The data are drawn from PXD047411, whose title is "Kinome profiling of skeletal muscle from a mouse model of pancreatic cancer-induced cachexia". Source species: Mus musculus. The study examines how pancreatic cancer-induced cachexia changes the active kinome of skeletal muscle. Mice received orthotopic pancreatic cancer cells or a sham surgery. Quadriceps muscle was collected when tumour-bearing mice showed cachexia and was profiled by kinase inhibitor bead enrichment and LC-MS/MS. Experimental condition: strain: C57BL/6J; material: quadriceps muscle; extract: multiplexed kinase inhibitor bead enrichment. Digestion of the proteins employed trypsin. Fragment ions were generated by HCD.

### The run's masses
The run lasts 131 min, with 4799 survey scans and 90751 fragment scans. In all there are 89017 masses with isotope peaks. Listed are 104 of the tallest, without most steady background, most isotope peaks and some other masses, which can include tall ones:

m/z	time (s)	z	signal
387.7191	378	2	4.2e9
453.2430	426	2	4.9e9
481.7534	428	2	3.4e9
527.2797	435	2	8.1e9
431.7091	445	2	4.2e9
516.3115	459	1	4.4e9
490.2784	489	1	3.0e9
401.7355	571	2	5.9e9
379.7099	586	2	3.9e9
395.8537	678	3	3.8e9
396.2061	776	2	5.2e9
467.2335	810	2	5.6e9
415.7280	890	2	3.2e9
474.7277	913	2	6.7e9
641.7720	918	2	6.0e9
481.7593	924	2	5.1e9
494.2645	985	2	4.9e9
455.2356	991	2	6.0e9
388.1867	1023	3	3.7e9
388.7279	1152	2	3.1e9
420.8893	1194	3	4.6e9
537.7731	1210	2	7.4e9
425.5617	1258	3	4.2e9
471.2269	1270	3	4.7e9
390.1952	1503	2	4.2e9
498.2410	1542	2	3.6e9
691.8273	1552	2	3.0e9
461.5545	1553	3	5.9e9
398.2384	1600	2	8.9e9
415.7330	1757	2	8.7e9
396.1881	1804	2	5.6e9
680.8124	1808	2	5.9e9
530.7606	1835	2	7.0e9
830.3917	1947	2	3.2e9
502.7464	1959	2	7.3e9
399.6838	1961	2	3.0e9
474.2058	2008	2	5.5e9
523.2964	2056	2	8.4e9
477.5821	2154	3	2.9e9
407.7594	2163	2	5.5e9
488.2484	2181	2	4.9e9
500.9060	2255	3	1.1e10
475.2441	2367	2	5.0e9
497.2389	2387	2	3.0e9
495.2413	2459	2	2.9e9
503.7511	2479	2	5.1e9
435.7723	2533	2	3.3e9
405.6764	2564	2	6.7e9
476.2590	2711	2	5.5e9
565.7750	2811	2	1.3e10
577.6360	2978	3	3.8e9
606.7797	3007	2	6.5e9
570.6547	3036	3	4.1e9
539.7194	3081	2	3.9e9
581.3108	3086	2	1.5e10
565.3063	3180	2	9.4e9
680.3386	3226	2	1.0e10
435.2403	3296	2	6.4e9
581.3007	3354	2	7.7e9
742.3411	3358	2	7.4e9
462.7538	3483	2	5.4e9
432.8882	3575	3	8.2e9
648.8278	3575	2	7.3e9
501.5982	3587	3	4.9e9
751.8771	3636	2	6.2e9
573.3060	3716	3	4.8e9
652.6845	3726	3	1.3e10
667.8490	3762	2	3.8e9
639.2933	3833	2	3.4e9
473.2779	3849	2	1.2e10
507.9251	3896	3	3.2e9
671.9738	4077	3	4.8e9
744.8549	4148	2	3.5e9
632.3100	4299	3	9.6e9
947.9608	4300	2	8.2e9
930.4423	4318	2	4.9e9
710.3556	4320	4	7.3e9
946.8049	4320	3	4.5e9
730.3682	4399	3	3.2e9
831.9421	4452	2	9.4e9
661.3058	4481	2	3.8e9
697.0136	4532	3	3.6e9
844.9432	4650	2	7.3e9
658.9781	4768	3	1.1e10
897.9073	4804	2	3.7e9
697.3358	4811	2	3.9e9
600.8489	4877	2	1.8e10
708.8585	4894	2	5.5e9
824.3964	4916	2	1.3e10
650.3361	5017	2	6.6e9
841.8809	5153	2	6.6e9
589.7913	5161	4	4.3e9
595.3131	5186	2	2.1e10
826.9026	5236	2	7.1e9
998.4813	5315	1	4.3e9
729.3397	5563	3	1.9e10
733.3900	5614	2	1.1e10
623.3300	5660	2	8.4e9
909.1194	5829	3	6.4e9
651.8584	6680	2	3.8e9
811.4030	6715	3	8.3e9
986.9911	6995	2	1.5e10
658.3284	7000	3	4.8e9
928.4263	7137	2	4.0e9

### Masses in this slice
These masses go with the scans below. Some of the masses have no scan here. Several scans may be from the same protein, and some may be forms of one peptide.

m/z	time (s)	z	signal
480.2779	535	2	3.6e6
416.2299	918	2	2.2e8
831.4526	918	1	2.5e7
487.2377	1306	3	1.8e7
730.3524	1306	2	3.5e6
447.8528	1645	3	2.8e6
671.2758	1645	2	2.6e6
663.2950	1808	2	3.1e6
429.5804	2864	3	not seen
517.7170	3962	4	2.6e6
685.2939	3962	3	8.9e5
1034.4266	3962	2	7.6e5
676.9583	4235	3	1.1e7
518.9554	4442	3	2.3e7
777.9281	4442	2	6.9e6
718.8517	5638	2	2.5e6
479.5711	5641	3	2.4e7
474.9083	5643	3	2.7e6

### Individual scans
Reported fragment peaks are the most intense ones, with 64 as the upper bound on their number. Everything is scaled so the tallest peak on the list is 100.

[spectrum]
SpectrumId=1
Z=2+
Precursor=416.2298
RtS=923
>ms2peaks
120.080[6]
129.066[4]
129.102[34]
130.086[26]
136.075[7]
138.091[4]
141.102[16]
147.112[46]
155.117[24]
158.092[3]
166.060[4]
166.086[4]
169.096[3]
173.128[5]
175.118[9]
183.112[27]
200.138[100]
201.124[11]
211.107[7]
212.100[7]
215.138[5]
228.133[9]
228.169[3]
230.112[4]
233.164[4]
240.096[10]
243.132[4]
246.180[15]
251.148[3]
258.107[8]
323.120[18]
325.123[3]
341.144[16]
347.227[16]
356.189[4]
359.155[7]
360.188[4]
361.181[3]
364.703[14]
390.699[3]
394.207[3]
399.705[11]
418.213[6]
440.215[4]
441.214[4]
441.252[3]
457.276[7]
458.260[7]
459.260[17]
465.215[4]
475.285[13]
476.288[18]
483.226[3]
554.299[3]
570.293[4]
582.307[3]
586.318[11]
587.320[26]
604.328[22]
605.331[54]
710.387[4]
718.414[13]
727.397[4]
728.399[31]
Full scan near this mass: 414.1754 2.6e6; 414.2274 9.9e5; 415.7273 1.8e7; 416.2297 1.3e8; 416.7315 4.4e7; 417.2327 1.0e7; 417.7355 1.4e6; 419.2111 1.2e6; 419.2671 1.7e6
Peak assignments: 200.138 a2 | 147.112 y1 | 129.102 y1-H2O | 130.086 y1-NH3 | 604.328 y5 | 341.144 internal-EQT-H2O | 347.227 y3 | 246.180 y2 | 475.285 y4 | 586.318 y5-H2O | 228.133 b2 | 457.276 y4-H2O | 211.107 b2-NH3 | 458.260 y4-NH3 | 359.155 internal-EQT | 228.169 y2-H2O
Assignment: NLEQTVK (99%)
Protein: Myosin-1 (Myh1, Q5SX40) (or a close relative)

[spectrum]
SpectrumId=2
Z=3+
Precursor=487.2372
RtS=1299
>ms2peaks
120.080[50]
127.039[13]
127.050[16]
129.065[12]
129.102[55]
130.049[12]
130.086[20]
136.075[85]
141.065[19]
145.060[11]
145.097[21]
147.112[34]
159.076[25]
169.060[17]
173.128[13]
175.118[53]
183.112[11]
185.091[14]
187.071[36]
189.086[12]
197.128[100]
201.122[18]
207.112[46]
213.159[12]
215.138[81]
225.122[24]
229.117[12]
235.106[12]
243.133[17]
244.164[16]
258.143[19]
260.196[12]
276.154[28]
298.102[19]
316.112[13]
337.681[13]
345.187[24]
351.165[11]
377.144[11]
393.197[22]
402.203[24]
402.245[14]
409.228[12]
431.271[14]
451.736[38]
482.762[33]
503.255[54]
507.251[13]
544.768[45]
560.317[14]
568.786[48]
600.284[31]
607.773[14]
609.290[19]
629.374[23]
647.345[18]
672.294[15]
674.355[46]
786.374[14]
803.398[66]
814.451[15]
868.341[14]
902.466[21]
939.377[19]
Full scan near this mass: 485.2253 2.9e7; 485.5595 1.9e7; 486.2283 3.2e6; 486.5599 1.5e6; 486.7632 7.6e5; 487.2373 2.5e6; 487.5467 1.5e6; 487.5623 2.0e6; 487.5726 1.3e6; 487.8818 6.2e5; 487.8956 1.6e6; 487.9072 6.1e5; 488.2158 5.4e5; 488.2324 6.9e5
Peak assignments: 215.138 a2 | 803.398 y6 | 175.118 y1 | 674.355 y5 | 544.768 y9(2+) | 451.736 y7(2+) | 600.284 y10-H2O(2+) | 402.203 y6(2+) | 225.122 b2-H2O | 393.197 y6-H2O(2+) | 902.466 y7 | 609.290 y10(2+) | 298.102 internal-EGE-H2O | 243.133 b2 | 560.317 y4 | 431.271 y3 | 786.374 y6-NH3 | 337.681 y5(2+) | 316.112 internal-EGE | 507.251 y8-H2O(2+)
Assignment: ELEGEVENEQKR (99%)
Protein: Myosin-1 (Myh1, Q5SX40) (or a close relative)

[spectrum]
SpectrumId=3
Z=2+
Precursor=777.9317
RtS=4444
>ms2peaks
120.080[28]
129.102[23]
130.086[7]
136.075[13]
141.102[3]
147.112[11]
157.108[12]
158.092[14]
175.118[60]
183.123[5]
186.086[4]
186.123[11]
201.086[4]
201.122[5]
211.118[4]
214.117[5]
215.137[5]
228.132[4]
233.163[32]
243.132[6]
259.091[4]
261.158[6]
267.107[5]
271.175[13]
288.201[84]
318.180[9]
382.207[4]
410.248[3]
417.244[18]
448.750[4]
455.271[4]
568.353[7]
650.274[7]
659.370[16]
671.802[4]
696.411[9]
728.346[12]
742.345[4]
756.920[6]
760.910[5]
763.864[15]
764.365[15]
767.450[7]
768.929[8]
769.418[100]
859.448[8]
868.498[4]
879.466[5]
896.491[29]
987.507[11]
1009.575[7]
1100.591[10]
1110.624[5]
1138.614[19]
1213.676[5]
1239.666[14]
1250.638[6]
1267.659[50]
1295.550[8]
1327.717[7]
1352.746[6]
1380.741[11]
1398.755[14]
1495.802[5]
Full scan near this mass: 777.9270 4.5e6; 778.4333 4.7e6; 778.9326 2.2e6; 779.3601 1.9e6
Peak assignments: 769.418 prec-NH3(2+) | 288.201 y2 | 175.118 y1 | 1267.659 b11 | 896.491 b8 | 1138.614 b10 | 417.244 y3 | 659.370 y5 | 1398.755 y12 | 1239.666 a11 | 158.092 y1-NH3 | 271.175 y2-NH3 | 157.108 y1-H2O | 987.507 y8 | 1380.741 b12 | 1100.591 y9 | 696.411 b6 | 768.929 prec-H2O(2+) | 859.448 y7 | 1009.575 b9 | 767.450 b7 | 568.353 b5 | 1327.717 y11 | 1352.746 a12 | 243.132 internal-EI | 1250.638 b11-NH3 | 1213.676 y10 | 1110.624 a10 | 879.466 b8-NH3 | 215.137 internal-EI-CO | 259.091 internal-EE | 448.750 b8(2+) | 868.498 a8 | 455.271 b4 | 201.086 internal-AE | 211.118 b2-NH3 | 228.132 internal-NL | 186.086 internal-AN
Assignment: RANLLQAEIEELR (99%)
Protein: Myosin-1 (Myh1, Q5SX40) (or a close relative)

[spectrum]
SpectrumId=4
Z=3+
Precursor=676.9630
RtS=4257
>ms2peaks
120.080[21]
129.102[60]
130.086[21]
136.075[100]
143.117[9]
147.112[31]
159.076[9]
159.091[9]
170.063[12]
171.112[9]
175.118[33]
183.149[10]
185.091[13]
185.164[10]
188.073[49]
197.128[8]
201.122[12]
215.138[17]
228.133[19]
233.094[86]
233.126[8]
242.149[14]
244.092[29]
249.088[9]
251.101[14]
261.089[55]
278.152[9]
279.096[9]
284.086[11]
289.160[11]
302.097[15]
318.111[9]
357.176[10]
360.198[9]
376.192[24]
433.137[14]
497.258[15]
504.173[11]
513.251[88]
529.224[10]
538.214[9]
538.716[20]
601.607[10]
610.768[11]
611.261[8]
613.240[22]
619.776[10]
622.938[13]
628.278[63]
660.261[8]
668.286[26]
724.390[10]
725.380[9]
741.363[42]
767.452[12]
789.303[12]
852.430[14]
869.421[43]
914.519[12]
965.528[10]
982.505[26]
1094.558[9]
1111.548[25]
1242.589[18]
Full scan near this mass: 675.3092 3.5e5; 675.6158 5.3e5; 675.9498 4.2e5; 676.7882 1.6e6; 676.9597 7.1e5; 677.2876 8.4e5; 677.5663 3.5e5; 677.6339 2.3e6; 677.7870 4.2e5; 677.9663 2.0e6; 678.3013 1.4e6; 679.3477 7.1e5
Peak assignments: 513.251 y4 | 233.094 a2 | 261.089 b2 | 175.118 y1 | 376.192 y3 | 302.097 internal-EGD | 433.137 b4 | 789.303 b7 | 289.160 y2 | 284.086 internal-EGD-H2O | 357.176 internal-LNE | 318.111 b3 | 660.261 b6
Assignment: MEGDLNEM[Oxidation]EIQLN[Ammonia-loss]HSNR (45%); or MEGDLNEM[Oxidation]EIQ[Ammonia-loss]LNHSNR (20%); or something unlisted (35%)
Protein: Myosin-1 (Myh1, Q5SX40) (or a close relative), if the peptide is right

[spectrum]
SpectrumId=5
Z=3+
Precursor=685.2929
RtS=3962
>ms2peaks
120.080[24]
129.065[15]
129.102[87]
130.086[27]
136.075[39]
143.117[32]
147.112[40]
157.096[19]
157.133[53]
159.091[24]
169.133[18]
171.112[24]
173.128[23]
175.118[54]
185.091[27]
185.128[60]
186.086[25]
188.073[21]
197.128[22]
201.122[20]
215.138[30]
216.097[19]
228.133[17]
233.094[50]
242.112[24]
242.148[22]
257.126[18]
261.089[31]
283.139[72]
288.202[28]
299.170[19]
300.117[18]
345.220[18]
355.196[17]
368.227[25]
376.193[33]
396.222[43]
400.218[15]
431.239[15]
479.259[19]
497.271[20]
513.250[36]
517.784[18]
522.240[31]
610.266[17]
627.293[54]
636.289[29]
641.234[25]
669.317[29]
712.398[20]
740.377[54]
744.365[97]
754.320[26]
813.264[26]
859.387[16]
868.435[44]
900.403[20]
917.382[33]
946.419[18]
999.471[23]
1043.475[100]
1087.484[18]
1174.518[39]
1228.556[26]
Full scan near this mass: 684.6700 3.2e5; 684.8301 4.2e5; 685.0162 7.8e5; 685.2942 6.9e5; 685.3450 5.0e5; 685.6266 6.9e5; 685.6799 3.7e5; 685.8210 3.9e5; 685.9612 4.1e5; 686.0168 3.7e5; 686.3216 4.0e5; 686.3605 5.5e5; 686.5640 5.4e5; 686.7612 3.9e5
Peak assignments: 627.293 y5 | 175.118 y1 | 740.377 y6 | 233.094 a2 | 868.435 y7 | 513.250 y4 | 376.193 y3 | 261.089 b2 | 813.264 b7 | 257.126 y4(2+) | 610.266 y5-NH3
Assignment: MEGDLNEMEIQLNHSNR with an aluminium ion in place of three protons (+23.958 Da) (unlocalised) (90%)
Protein: Myosin-1 (Myh1, Q5SX40) (or a close relative)

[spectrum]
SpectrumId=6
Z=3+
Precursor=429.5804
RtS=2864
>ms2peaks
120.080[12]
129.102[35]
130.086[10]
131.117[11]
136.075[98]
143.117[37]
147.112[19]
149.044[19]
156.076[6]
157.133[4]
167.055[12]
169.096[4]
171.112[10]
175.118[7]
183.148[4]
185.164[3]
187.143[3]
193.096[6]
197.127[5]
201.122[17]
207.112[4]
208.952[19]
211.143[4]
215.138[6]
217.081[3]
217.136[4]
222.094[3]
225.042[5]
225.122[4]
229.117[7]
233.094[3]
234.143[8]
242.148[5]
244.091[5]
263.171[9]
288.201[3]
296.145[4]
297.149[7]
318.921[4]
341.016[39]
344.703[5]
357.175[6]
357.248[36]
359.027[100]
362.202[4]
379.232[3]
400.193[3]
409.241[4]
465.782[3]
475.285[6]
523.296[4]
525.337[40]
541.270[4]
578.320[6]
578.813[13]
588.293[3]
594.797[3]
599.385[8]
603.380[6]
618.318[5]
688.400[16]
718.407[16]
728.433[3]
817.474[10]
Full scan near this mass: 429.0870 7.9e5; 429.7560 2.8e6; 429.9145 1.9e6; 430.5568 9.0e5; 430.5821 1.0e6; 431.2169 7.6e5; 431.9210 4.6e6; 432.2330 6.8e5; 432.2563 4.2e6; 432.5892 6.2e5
Peak assignments: 129.102 y1-H2O | 147.112 y1 | 718.407 y6 | 578.813 y10-NH3(2+) | 817.474 y7 | 130.086 y1-NH3 | 234.143 y2 | 475.285 y4 | 357.175 b3 | 578.320 y10-H2O(2+) | 603.380 y5 | 242.148 b2 | 523.296 y9(2+) | 409.241 y7(2+) | 362.202 y3 | 225.122 b2-NH3 | 465.782 y8(2+)
Assignment: LQDLVDKLQSK (99%)
Protein: Myosin-1 (Myh1, Q5SX40)

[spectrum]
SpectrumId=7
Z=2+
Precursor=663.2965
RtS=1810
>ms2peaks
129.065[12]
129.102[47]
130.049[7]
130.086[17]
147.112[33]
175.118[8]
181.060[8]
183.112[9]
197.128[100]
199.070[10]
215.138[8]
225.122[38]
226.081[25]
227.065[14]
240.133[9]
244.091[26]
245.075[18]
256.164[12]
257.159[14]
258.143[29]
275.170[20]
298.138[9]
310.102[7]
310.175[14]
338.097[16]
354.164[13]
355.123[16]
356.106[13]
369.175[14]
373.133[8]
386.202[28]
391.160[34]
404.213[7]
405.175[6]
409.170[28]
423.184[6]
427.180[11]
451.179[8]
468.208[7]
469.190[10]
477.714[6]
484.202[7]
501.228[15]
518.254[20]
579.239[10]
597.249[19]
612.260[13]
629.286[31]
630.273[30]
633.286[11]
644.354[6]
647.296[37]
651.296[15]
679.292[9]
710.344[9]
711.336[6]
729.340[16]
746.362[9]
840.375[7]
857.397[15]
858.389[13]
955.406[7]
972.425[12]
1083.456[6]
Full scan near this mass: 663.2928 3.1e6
Peak assignments: 129.102 y1-H2O | 225.122 b2-H2O | 647.296 y5 | 147.112 y1 | 629.286 y5-H2O | 630.273 y5-NH3 | 258.143 y2-NH3 | 386.202 y3-H2O | 275.170 y2 | 518.254 y4 | 130.086 y1-NH3 | 729.340 y6-NH3 | 355.123 internal-ENE-H2O | 338.097 internal-EGE[Cation:Na] | 501.228 y4-NH3 | 651.296 a6 | 257.159 y2-H2O | 354.164 b3-H2O | 469.190 y8-NH3(2+) | 746.362 y6 | 679.292 b6 | 215.138 a2 | 451.179 internal-LEGE[Cation:Na] | 373.133 internal-ENE | 404.213 y3 | 1083.456 y9 | 477.714 y8(2+)
Assignment: ELEGEVENEQK + a sodium ion in place of a proton (+21.982 Da) (site open) (90%)
Protein: Myosin-1 (Myh1, Q5SX40) (or a close relative)

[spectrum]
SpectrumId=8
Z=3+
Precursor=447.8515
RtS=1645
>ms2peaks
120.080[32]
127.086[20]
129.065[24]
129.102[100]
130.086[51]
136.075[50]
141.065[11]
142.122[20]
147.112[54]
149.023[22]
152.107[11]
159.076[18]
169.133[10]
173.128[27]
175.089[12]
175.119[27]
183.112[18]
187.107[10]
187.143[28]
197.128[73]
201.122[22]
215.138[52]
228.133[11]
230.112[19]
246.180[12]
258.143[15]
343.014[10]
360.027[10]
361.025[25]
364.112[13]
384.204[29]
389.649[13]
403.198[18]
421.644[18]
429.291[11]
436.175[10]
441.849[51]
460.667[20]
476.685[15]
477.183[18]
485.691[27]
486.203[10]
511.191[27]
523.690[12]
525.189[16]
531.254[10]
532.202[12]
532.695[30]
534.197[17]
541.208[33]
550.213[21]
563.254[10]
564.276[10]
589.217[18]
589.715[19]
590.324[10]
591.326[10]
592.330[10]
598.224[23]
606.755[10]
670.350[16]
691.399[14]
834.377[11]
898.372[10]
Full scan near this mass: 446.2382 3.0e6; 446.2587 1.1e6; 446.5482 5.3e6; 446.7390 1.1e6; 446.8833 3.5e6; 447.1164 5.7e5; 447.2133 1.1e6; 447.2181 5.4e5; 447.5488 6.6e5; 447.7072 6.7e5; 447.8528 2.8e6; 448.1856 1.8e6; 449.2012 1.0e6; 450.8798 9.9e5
Peak assignments: 129.102 y1-H2O | 147.112 y1 | 215.138 a2 | 130.086 y1-NH3 | 441.849 prec-H2O(3+) | 541.208 y9-H2O(2+) | 485.691 y8(2+) | 550.213 y9(2+) | 477.183 y8-NH3(2+) | 476.685 y8-H2O(2+) | 258.143 y2-NH3 | 606.755 y10(2+)
Assignment: ELEGEVENEQK + a calcium ion in place of two protons (+37.947 Da) (site open) (40%); or something unlisted (60%)
Protein: Myosin-1 (Myh1, Q5SX40) (or a close relative), if the peptide is right

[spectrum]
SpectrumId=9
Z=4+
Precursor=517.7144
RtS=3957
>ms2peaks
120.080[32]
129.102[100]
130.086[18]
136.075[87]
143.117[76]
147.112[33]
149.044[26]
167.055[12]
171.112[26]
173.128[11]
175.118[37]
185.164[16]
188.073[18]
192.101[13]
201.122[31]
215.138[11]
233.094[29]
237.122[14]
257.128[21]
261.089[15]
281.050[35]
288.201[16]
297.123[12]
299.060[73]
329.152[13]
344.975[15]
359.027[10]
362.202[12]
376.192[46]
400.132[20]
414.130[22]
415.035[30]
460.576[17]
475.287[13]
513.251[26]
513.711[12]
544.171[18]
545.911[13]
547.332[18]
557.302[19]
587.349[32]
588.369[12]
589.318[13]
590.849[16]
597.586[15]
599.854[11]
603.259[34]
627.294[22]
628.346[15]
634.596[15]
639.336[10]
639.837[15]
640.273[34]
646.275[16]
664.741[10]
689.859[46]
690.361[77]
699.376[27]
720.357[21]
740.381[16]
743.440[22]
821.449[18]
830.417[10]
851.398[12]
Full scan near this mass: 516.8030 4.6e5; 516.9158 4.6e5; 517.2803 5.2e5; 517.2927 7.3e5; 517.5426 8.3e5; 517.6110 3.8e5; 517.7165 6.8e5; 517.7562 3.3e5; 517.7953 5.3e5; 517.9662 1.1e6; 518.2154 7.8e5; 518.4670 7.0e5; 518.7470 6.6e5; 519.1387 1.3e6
Compared with scan 5, this peptide measures about 13.97 Da heavier. Shared peaks include that scan's b2, y1, y3, y4, y4(2+), y5 and y6.
Peak assignments: 376.192 y3 | 175.118 y1 | 603.259 y15(3+) | 640.273 y10(2+) | 233.094 a2 | 513.251 y4 | 627.294 y5 | 257.128 y4(2+) | 646.275 y16(3+) | 740.381 y6 | 261.089 b2 | 545.911 y13(3+)
Assignment: MEGDLNEMEIQLNHSNR, carrying a calcium ion in place of two protons (+37.947 Da) at an undetermined site (90%)
Protein: Myosin-1 (Myh1, Q5SX40) (or a close relative)

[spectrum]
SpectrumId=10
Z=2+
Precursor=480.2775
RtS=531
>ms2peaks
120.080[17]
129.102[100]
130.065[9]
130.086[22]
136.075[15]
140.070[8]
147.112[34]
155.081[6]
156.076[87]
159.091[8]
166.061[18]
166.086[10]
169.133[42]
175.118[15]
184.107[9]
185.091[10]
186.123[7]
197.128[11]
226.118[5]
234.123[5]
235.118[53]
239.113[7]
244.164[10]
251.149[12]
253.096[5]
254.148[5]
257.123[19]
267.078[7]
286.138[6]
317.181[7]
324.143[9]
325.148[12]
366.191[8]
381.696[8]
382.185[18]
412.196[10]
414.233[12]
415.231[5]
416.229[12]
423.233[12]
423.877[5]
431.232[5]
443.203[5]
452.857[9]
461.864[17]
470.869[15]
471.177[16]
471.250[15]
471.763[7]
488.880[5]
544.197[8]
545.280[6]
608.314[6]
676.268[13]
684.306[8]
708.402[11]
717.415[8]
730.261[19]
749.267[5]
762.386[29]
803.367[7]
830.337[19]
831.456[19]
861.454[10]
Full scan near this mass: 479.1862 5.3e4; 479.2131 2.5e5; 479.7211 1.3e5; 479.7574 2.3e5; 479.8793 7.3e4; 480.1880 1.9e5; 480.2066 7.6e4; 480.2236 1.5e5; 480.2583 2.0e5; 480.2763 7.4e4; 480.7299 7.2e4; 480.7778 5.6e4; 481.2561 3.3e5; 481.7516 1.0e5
Peak assignments: 129.102 y1-H2O | 147.112 y1 | 130.086 y1-NH3 | 831.456 y7 | 416.229 y7(2+) | 717.415 y6 | 471.763 prec-NH3(2+) | 226.118 b2-NH3
Assignment: KNLEQTVK (90%)
Protein: Myosin-1 (Myh1, Q5SX40) (or a close relative)

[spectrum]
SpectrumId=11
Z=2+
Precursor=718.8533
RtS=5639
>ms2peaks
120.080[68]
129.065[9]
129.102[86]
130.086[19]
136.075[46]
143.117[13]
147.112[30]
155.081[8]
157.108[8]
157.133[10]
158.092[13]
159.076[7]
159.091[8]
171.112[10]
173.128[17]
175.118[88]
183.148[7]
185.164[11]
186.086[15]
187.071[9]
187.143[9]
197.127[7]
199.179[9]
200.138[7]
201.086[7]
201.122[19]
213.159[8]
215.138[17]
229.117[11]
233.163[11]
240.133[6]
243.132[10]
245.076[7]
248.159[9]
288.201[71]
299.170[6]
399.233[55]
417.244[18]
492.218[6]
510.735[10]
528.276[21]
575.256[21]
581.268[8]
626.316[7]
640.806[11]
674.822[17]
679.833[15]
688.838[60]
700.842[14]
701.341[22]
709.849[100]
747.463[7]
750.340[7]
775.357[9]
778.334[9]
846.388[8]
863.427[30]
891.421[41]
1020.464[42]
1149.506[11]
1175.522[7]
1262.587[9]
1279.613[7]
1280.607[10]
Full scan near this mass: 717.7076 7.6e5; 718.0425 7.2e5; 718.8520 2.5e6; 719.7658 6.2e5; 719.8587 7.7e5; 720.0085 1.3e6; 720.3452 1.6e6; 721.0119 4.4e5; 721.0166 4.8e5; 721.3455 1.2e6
Relative to scan 3, this peptide measures about 118.16 Da lighter. The peaks in common include scan 3's y1, y2 and y3. Shifted by that mass: scan 3's b8 to 778.334 (b7 here), b9 to 891.421 (b8 here), b10 to 1020.464 (b9 here), b11 to 1149.506 (b10 here), b12 to 1262.587 (b11 here).
Peak assignments: 709.849 prec-H2O(2+) | 175.118 y1 | 288.201 y2 | 399.233 y3-H2O | 1020.464 b9 | 891.421 b8 | 863.427 a8 | 528.276 y4-H2O | 417.244 y3 | 674.822 y11-NH3(2+) | 215.138 internal-IE-CO | 186.086 b2 | 158.092 a2 | 1149.506 b10 | 243.132 internal-IE | 1262.587 b11 | 778.334 b7 | 157.108 y1-H2O | 750.340 a7 | 626.316 y10(2+) | 299.170 b3
Assignment: ANLLQAEIEELR + a calcium ion in place of two protons (+37.947 Da) (site open) (90%)
Protein: Myosin-1 (Myh1, Q5SX40) (or a close relative)

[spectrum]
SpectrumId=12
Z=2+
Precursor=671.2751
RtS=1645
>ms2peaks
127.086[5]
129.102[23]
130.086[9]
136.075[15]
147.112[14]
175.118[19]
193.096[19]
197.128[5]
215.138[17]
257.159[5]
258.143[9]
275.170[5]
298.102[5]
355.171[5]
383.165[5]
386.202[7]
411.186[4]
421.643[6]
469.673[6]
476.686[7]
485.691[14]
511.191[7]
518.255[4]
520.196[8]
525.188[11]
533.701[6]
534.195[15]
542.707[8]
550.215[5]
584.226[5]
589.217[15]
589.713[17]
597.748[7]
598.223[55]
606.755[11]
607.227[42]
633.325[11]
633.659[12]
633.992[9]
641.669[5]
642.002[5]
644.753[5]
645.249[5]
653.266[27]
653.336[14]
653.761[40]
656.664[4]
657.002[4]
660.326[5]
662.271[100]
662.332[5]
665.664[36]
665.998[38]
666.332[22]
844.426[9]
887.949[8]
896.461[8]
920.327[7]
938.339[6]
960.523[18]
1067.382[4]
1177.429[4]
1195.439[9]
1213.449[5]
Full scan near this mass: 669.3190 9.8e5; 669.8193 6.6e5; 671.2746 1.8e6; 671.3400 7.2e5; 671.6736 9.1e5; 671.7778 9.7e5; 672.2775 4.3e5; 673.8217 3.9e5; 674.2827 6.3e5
Against scan 7, the neutral mass is about 15.96 Da heavier. Shared peaks include scan 7's y1, y2 and y4. Shifted by that mass, divided by the ion's charge: scan 7's y8(2+) to 485.691.
Peak assignments: 662.271 prec-H2O(2+) | 129.102 y1-H2O | 215.138 a2 | 485.691 y8(2+) | 147.112 y1 | 606.755 y10(2+) | 1195.439 b10 | 130.086 y1-NH3 | 258.143 y2-NH3 | 476.686 y8-H2O(2+) | 386.202 y3-H2O | 920.327 b8-H2O | 597.748 y10-H2O(2+) | 938.339 b8 | 275.170 y2 | 550.215 y9(2+) | 257.159 y2-H2O | 1177.429 b10-H2O | 1067.382 b9 | 518.255 y4 | 411.186 b4-H2O
Assignment: ELEGEVENEQK and a calcium ion in place of two protons (+37.947 Da), position not fixed by the fragments (90%)
Protein: Myosin-1 (Myh1, Q5SX40) (or a close relative)

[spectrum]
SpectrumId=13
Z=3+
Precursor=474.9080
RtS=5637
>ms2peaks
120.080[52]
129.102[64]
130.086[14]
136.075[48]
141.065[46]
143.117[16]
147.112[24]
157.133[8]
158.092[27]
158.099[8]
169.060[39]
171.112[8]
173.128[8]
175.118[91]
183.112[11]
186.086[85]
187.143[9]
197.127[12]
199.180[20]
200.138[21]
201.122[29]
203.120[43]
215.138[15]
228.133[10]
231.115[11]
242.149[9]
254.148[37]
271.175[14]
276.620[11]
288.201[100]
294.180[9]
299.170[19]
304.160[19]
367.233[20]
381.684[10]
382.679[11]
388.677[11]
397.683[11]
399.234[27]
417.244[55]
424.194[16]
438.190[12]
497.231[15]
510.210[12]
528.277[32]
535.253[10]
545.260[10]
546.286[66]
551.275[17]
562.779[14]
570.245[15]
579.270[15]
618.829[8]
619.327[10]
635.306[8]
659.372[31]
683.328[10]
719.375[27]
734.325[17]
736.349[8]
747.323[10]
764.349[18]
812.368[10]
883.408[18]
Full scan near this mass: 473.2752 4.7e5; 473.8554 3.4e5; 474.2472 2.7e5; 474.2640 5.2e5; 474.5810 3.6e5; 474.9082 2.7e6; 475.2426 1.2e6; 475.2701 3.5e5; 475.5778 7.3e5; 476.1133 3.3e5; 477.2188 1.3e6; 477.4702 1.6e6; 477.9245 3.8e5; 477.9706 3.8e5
Against scan 11, the neutral mass is about 13.99 Da lighter. Shared peaks include that scan's b2, b3, y1, y2 and y3. Moved by the same mass: scan 11's b7 to 764.349.
Peak assignments: 288.201 y2 | 175.118 y1 | 186.086 b2 | 546.286 y4 | 417.244 y3 | 169.060 b2-NH3 | 528.277 y4-H2O | 659.372 y5 | 399.234 y3-H2O | 158.092 a2 | 200.138 internal-NL-CO | 299.170 b3 | 764.349 b7 | 883.408 y7 | 497.231 y8-H2O(2+) | 271.175 a3 | 562.779 y9(2+) | 397.683 y6-H2O(2+) | 747.323 b7-NH3 | 228.133 internal-NL | 812.368 y6 | 242.149 internal-LQ | 736.349 a7
Assignment: ANLLQAEIEELR, carrying an aluminium ion in place of three protons (+23.958 Da) at an undetermined site (90%)
Protein: Myosin-1 (Myh1, Q5SX40) (or a close relative)

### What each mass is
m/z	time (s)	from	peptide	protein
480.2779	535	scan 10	KNLEQTVK	Myh1 (or a close relative)
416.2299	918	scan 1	NLEQTVK	Myh1 (or a close relative)
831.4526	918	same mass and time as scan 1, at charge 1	NLEQTVK	Myh1 (or a close relative)
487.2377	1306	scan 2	ELEGEVENEQKR	Myh1 (or a close relative)
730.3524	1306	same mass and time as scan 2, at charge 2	ELEGEVENEQKR	Myh1 (or a close relative)
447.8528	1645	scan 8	ELEGEVENEQK with a calcium ion in place of two protons (+37.947 Da); the site is not settled (only a guess)	Myh1 (or a close relative), if the peptide is right
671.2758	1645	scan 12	ELEGEVENEQK with a calcium ion in place of two protons (+37.947 Da); the site is not settled	Myh1 (or a close relative)
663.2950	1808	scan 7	ELEGEVENEQK and a sodium ion in place of a proton (+21.982 Da), position not fixed by the fragments	Myh1 (or a close relative)
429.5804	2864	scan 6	LQDLVDKLQSK	Myh1
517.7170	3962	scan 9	MEGDLNEMEIQLNHSNR and a calcium ion in place of two protons (+37.947 Da), position not fixed by the fragments	Myh1 (or a close relative)
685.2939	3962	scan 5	MEGDLNEMEIQLNHSNR and an aluminium ion in place of three protons (+23.958 Da), position not fixed by the fragments	Myh1 (or a close relative)
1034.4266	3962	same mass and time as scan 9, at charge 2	MEGDLNEMEIQLNHSNR with a calcium ion in place of two protons (+37.947 Da) (unlocalised)	Myh1 (or a close relative)
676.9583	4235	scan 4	MEGDLNEM[Oxidation]EIQLN[Ammonia-loss]HSNR (only a guess)	Myh1 (or a close relative), if the peptide is right
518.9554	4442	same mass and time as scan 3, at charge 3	RANLLQAEIEELR	Myh1 (or a close relative)
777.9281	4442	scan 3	RANLLQAEIEELR	Myh1 (or a close relative)
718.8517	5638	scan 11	ANLLQAEIEELR + a calcium ion in place of two protons (+37.947 Da) (site open)	Myh1 (or a close relative)
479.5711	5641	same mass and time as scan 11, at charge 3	ANLLQAEIEELR, carrying a calcium ion in place of two protons (+37.947 Da) at an undetermined site	Myh1 (or a close relative)
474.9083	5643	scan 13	ANLLQAEIEELR with an aluminium ion in place of three protons (+23.958 Da) (unlocalised)	Myh1 (or a close relative)

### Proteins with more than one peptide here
- Scans 1, 2, 3, 5, 6, 7, 9, 10, 11, 12 and 13: 8 peptides of Myosin-1 (Myh1, Q5SX40). These scans cover residues 1625-1641, 1684-1696, 1791-1798, 1828-1839 and 1871-1881 of its 1942 residues. 7 of the peptides could also come from a close relative. Scans 4 and 8 may belong here too.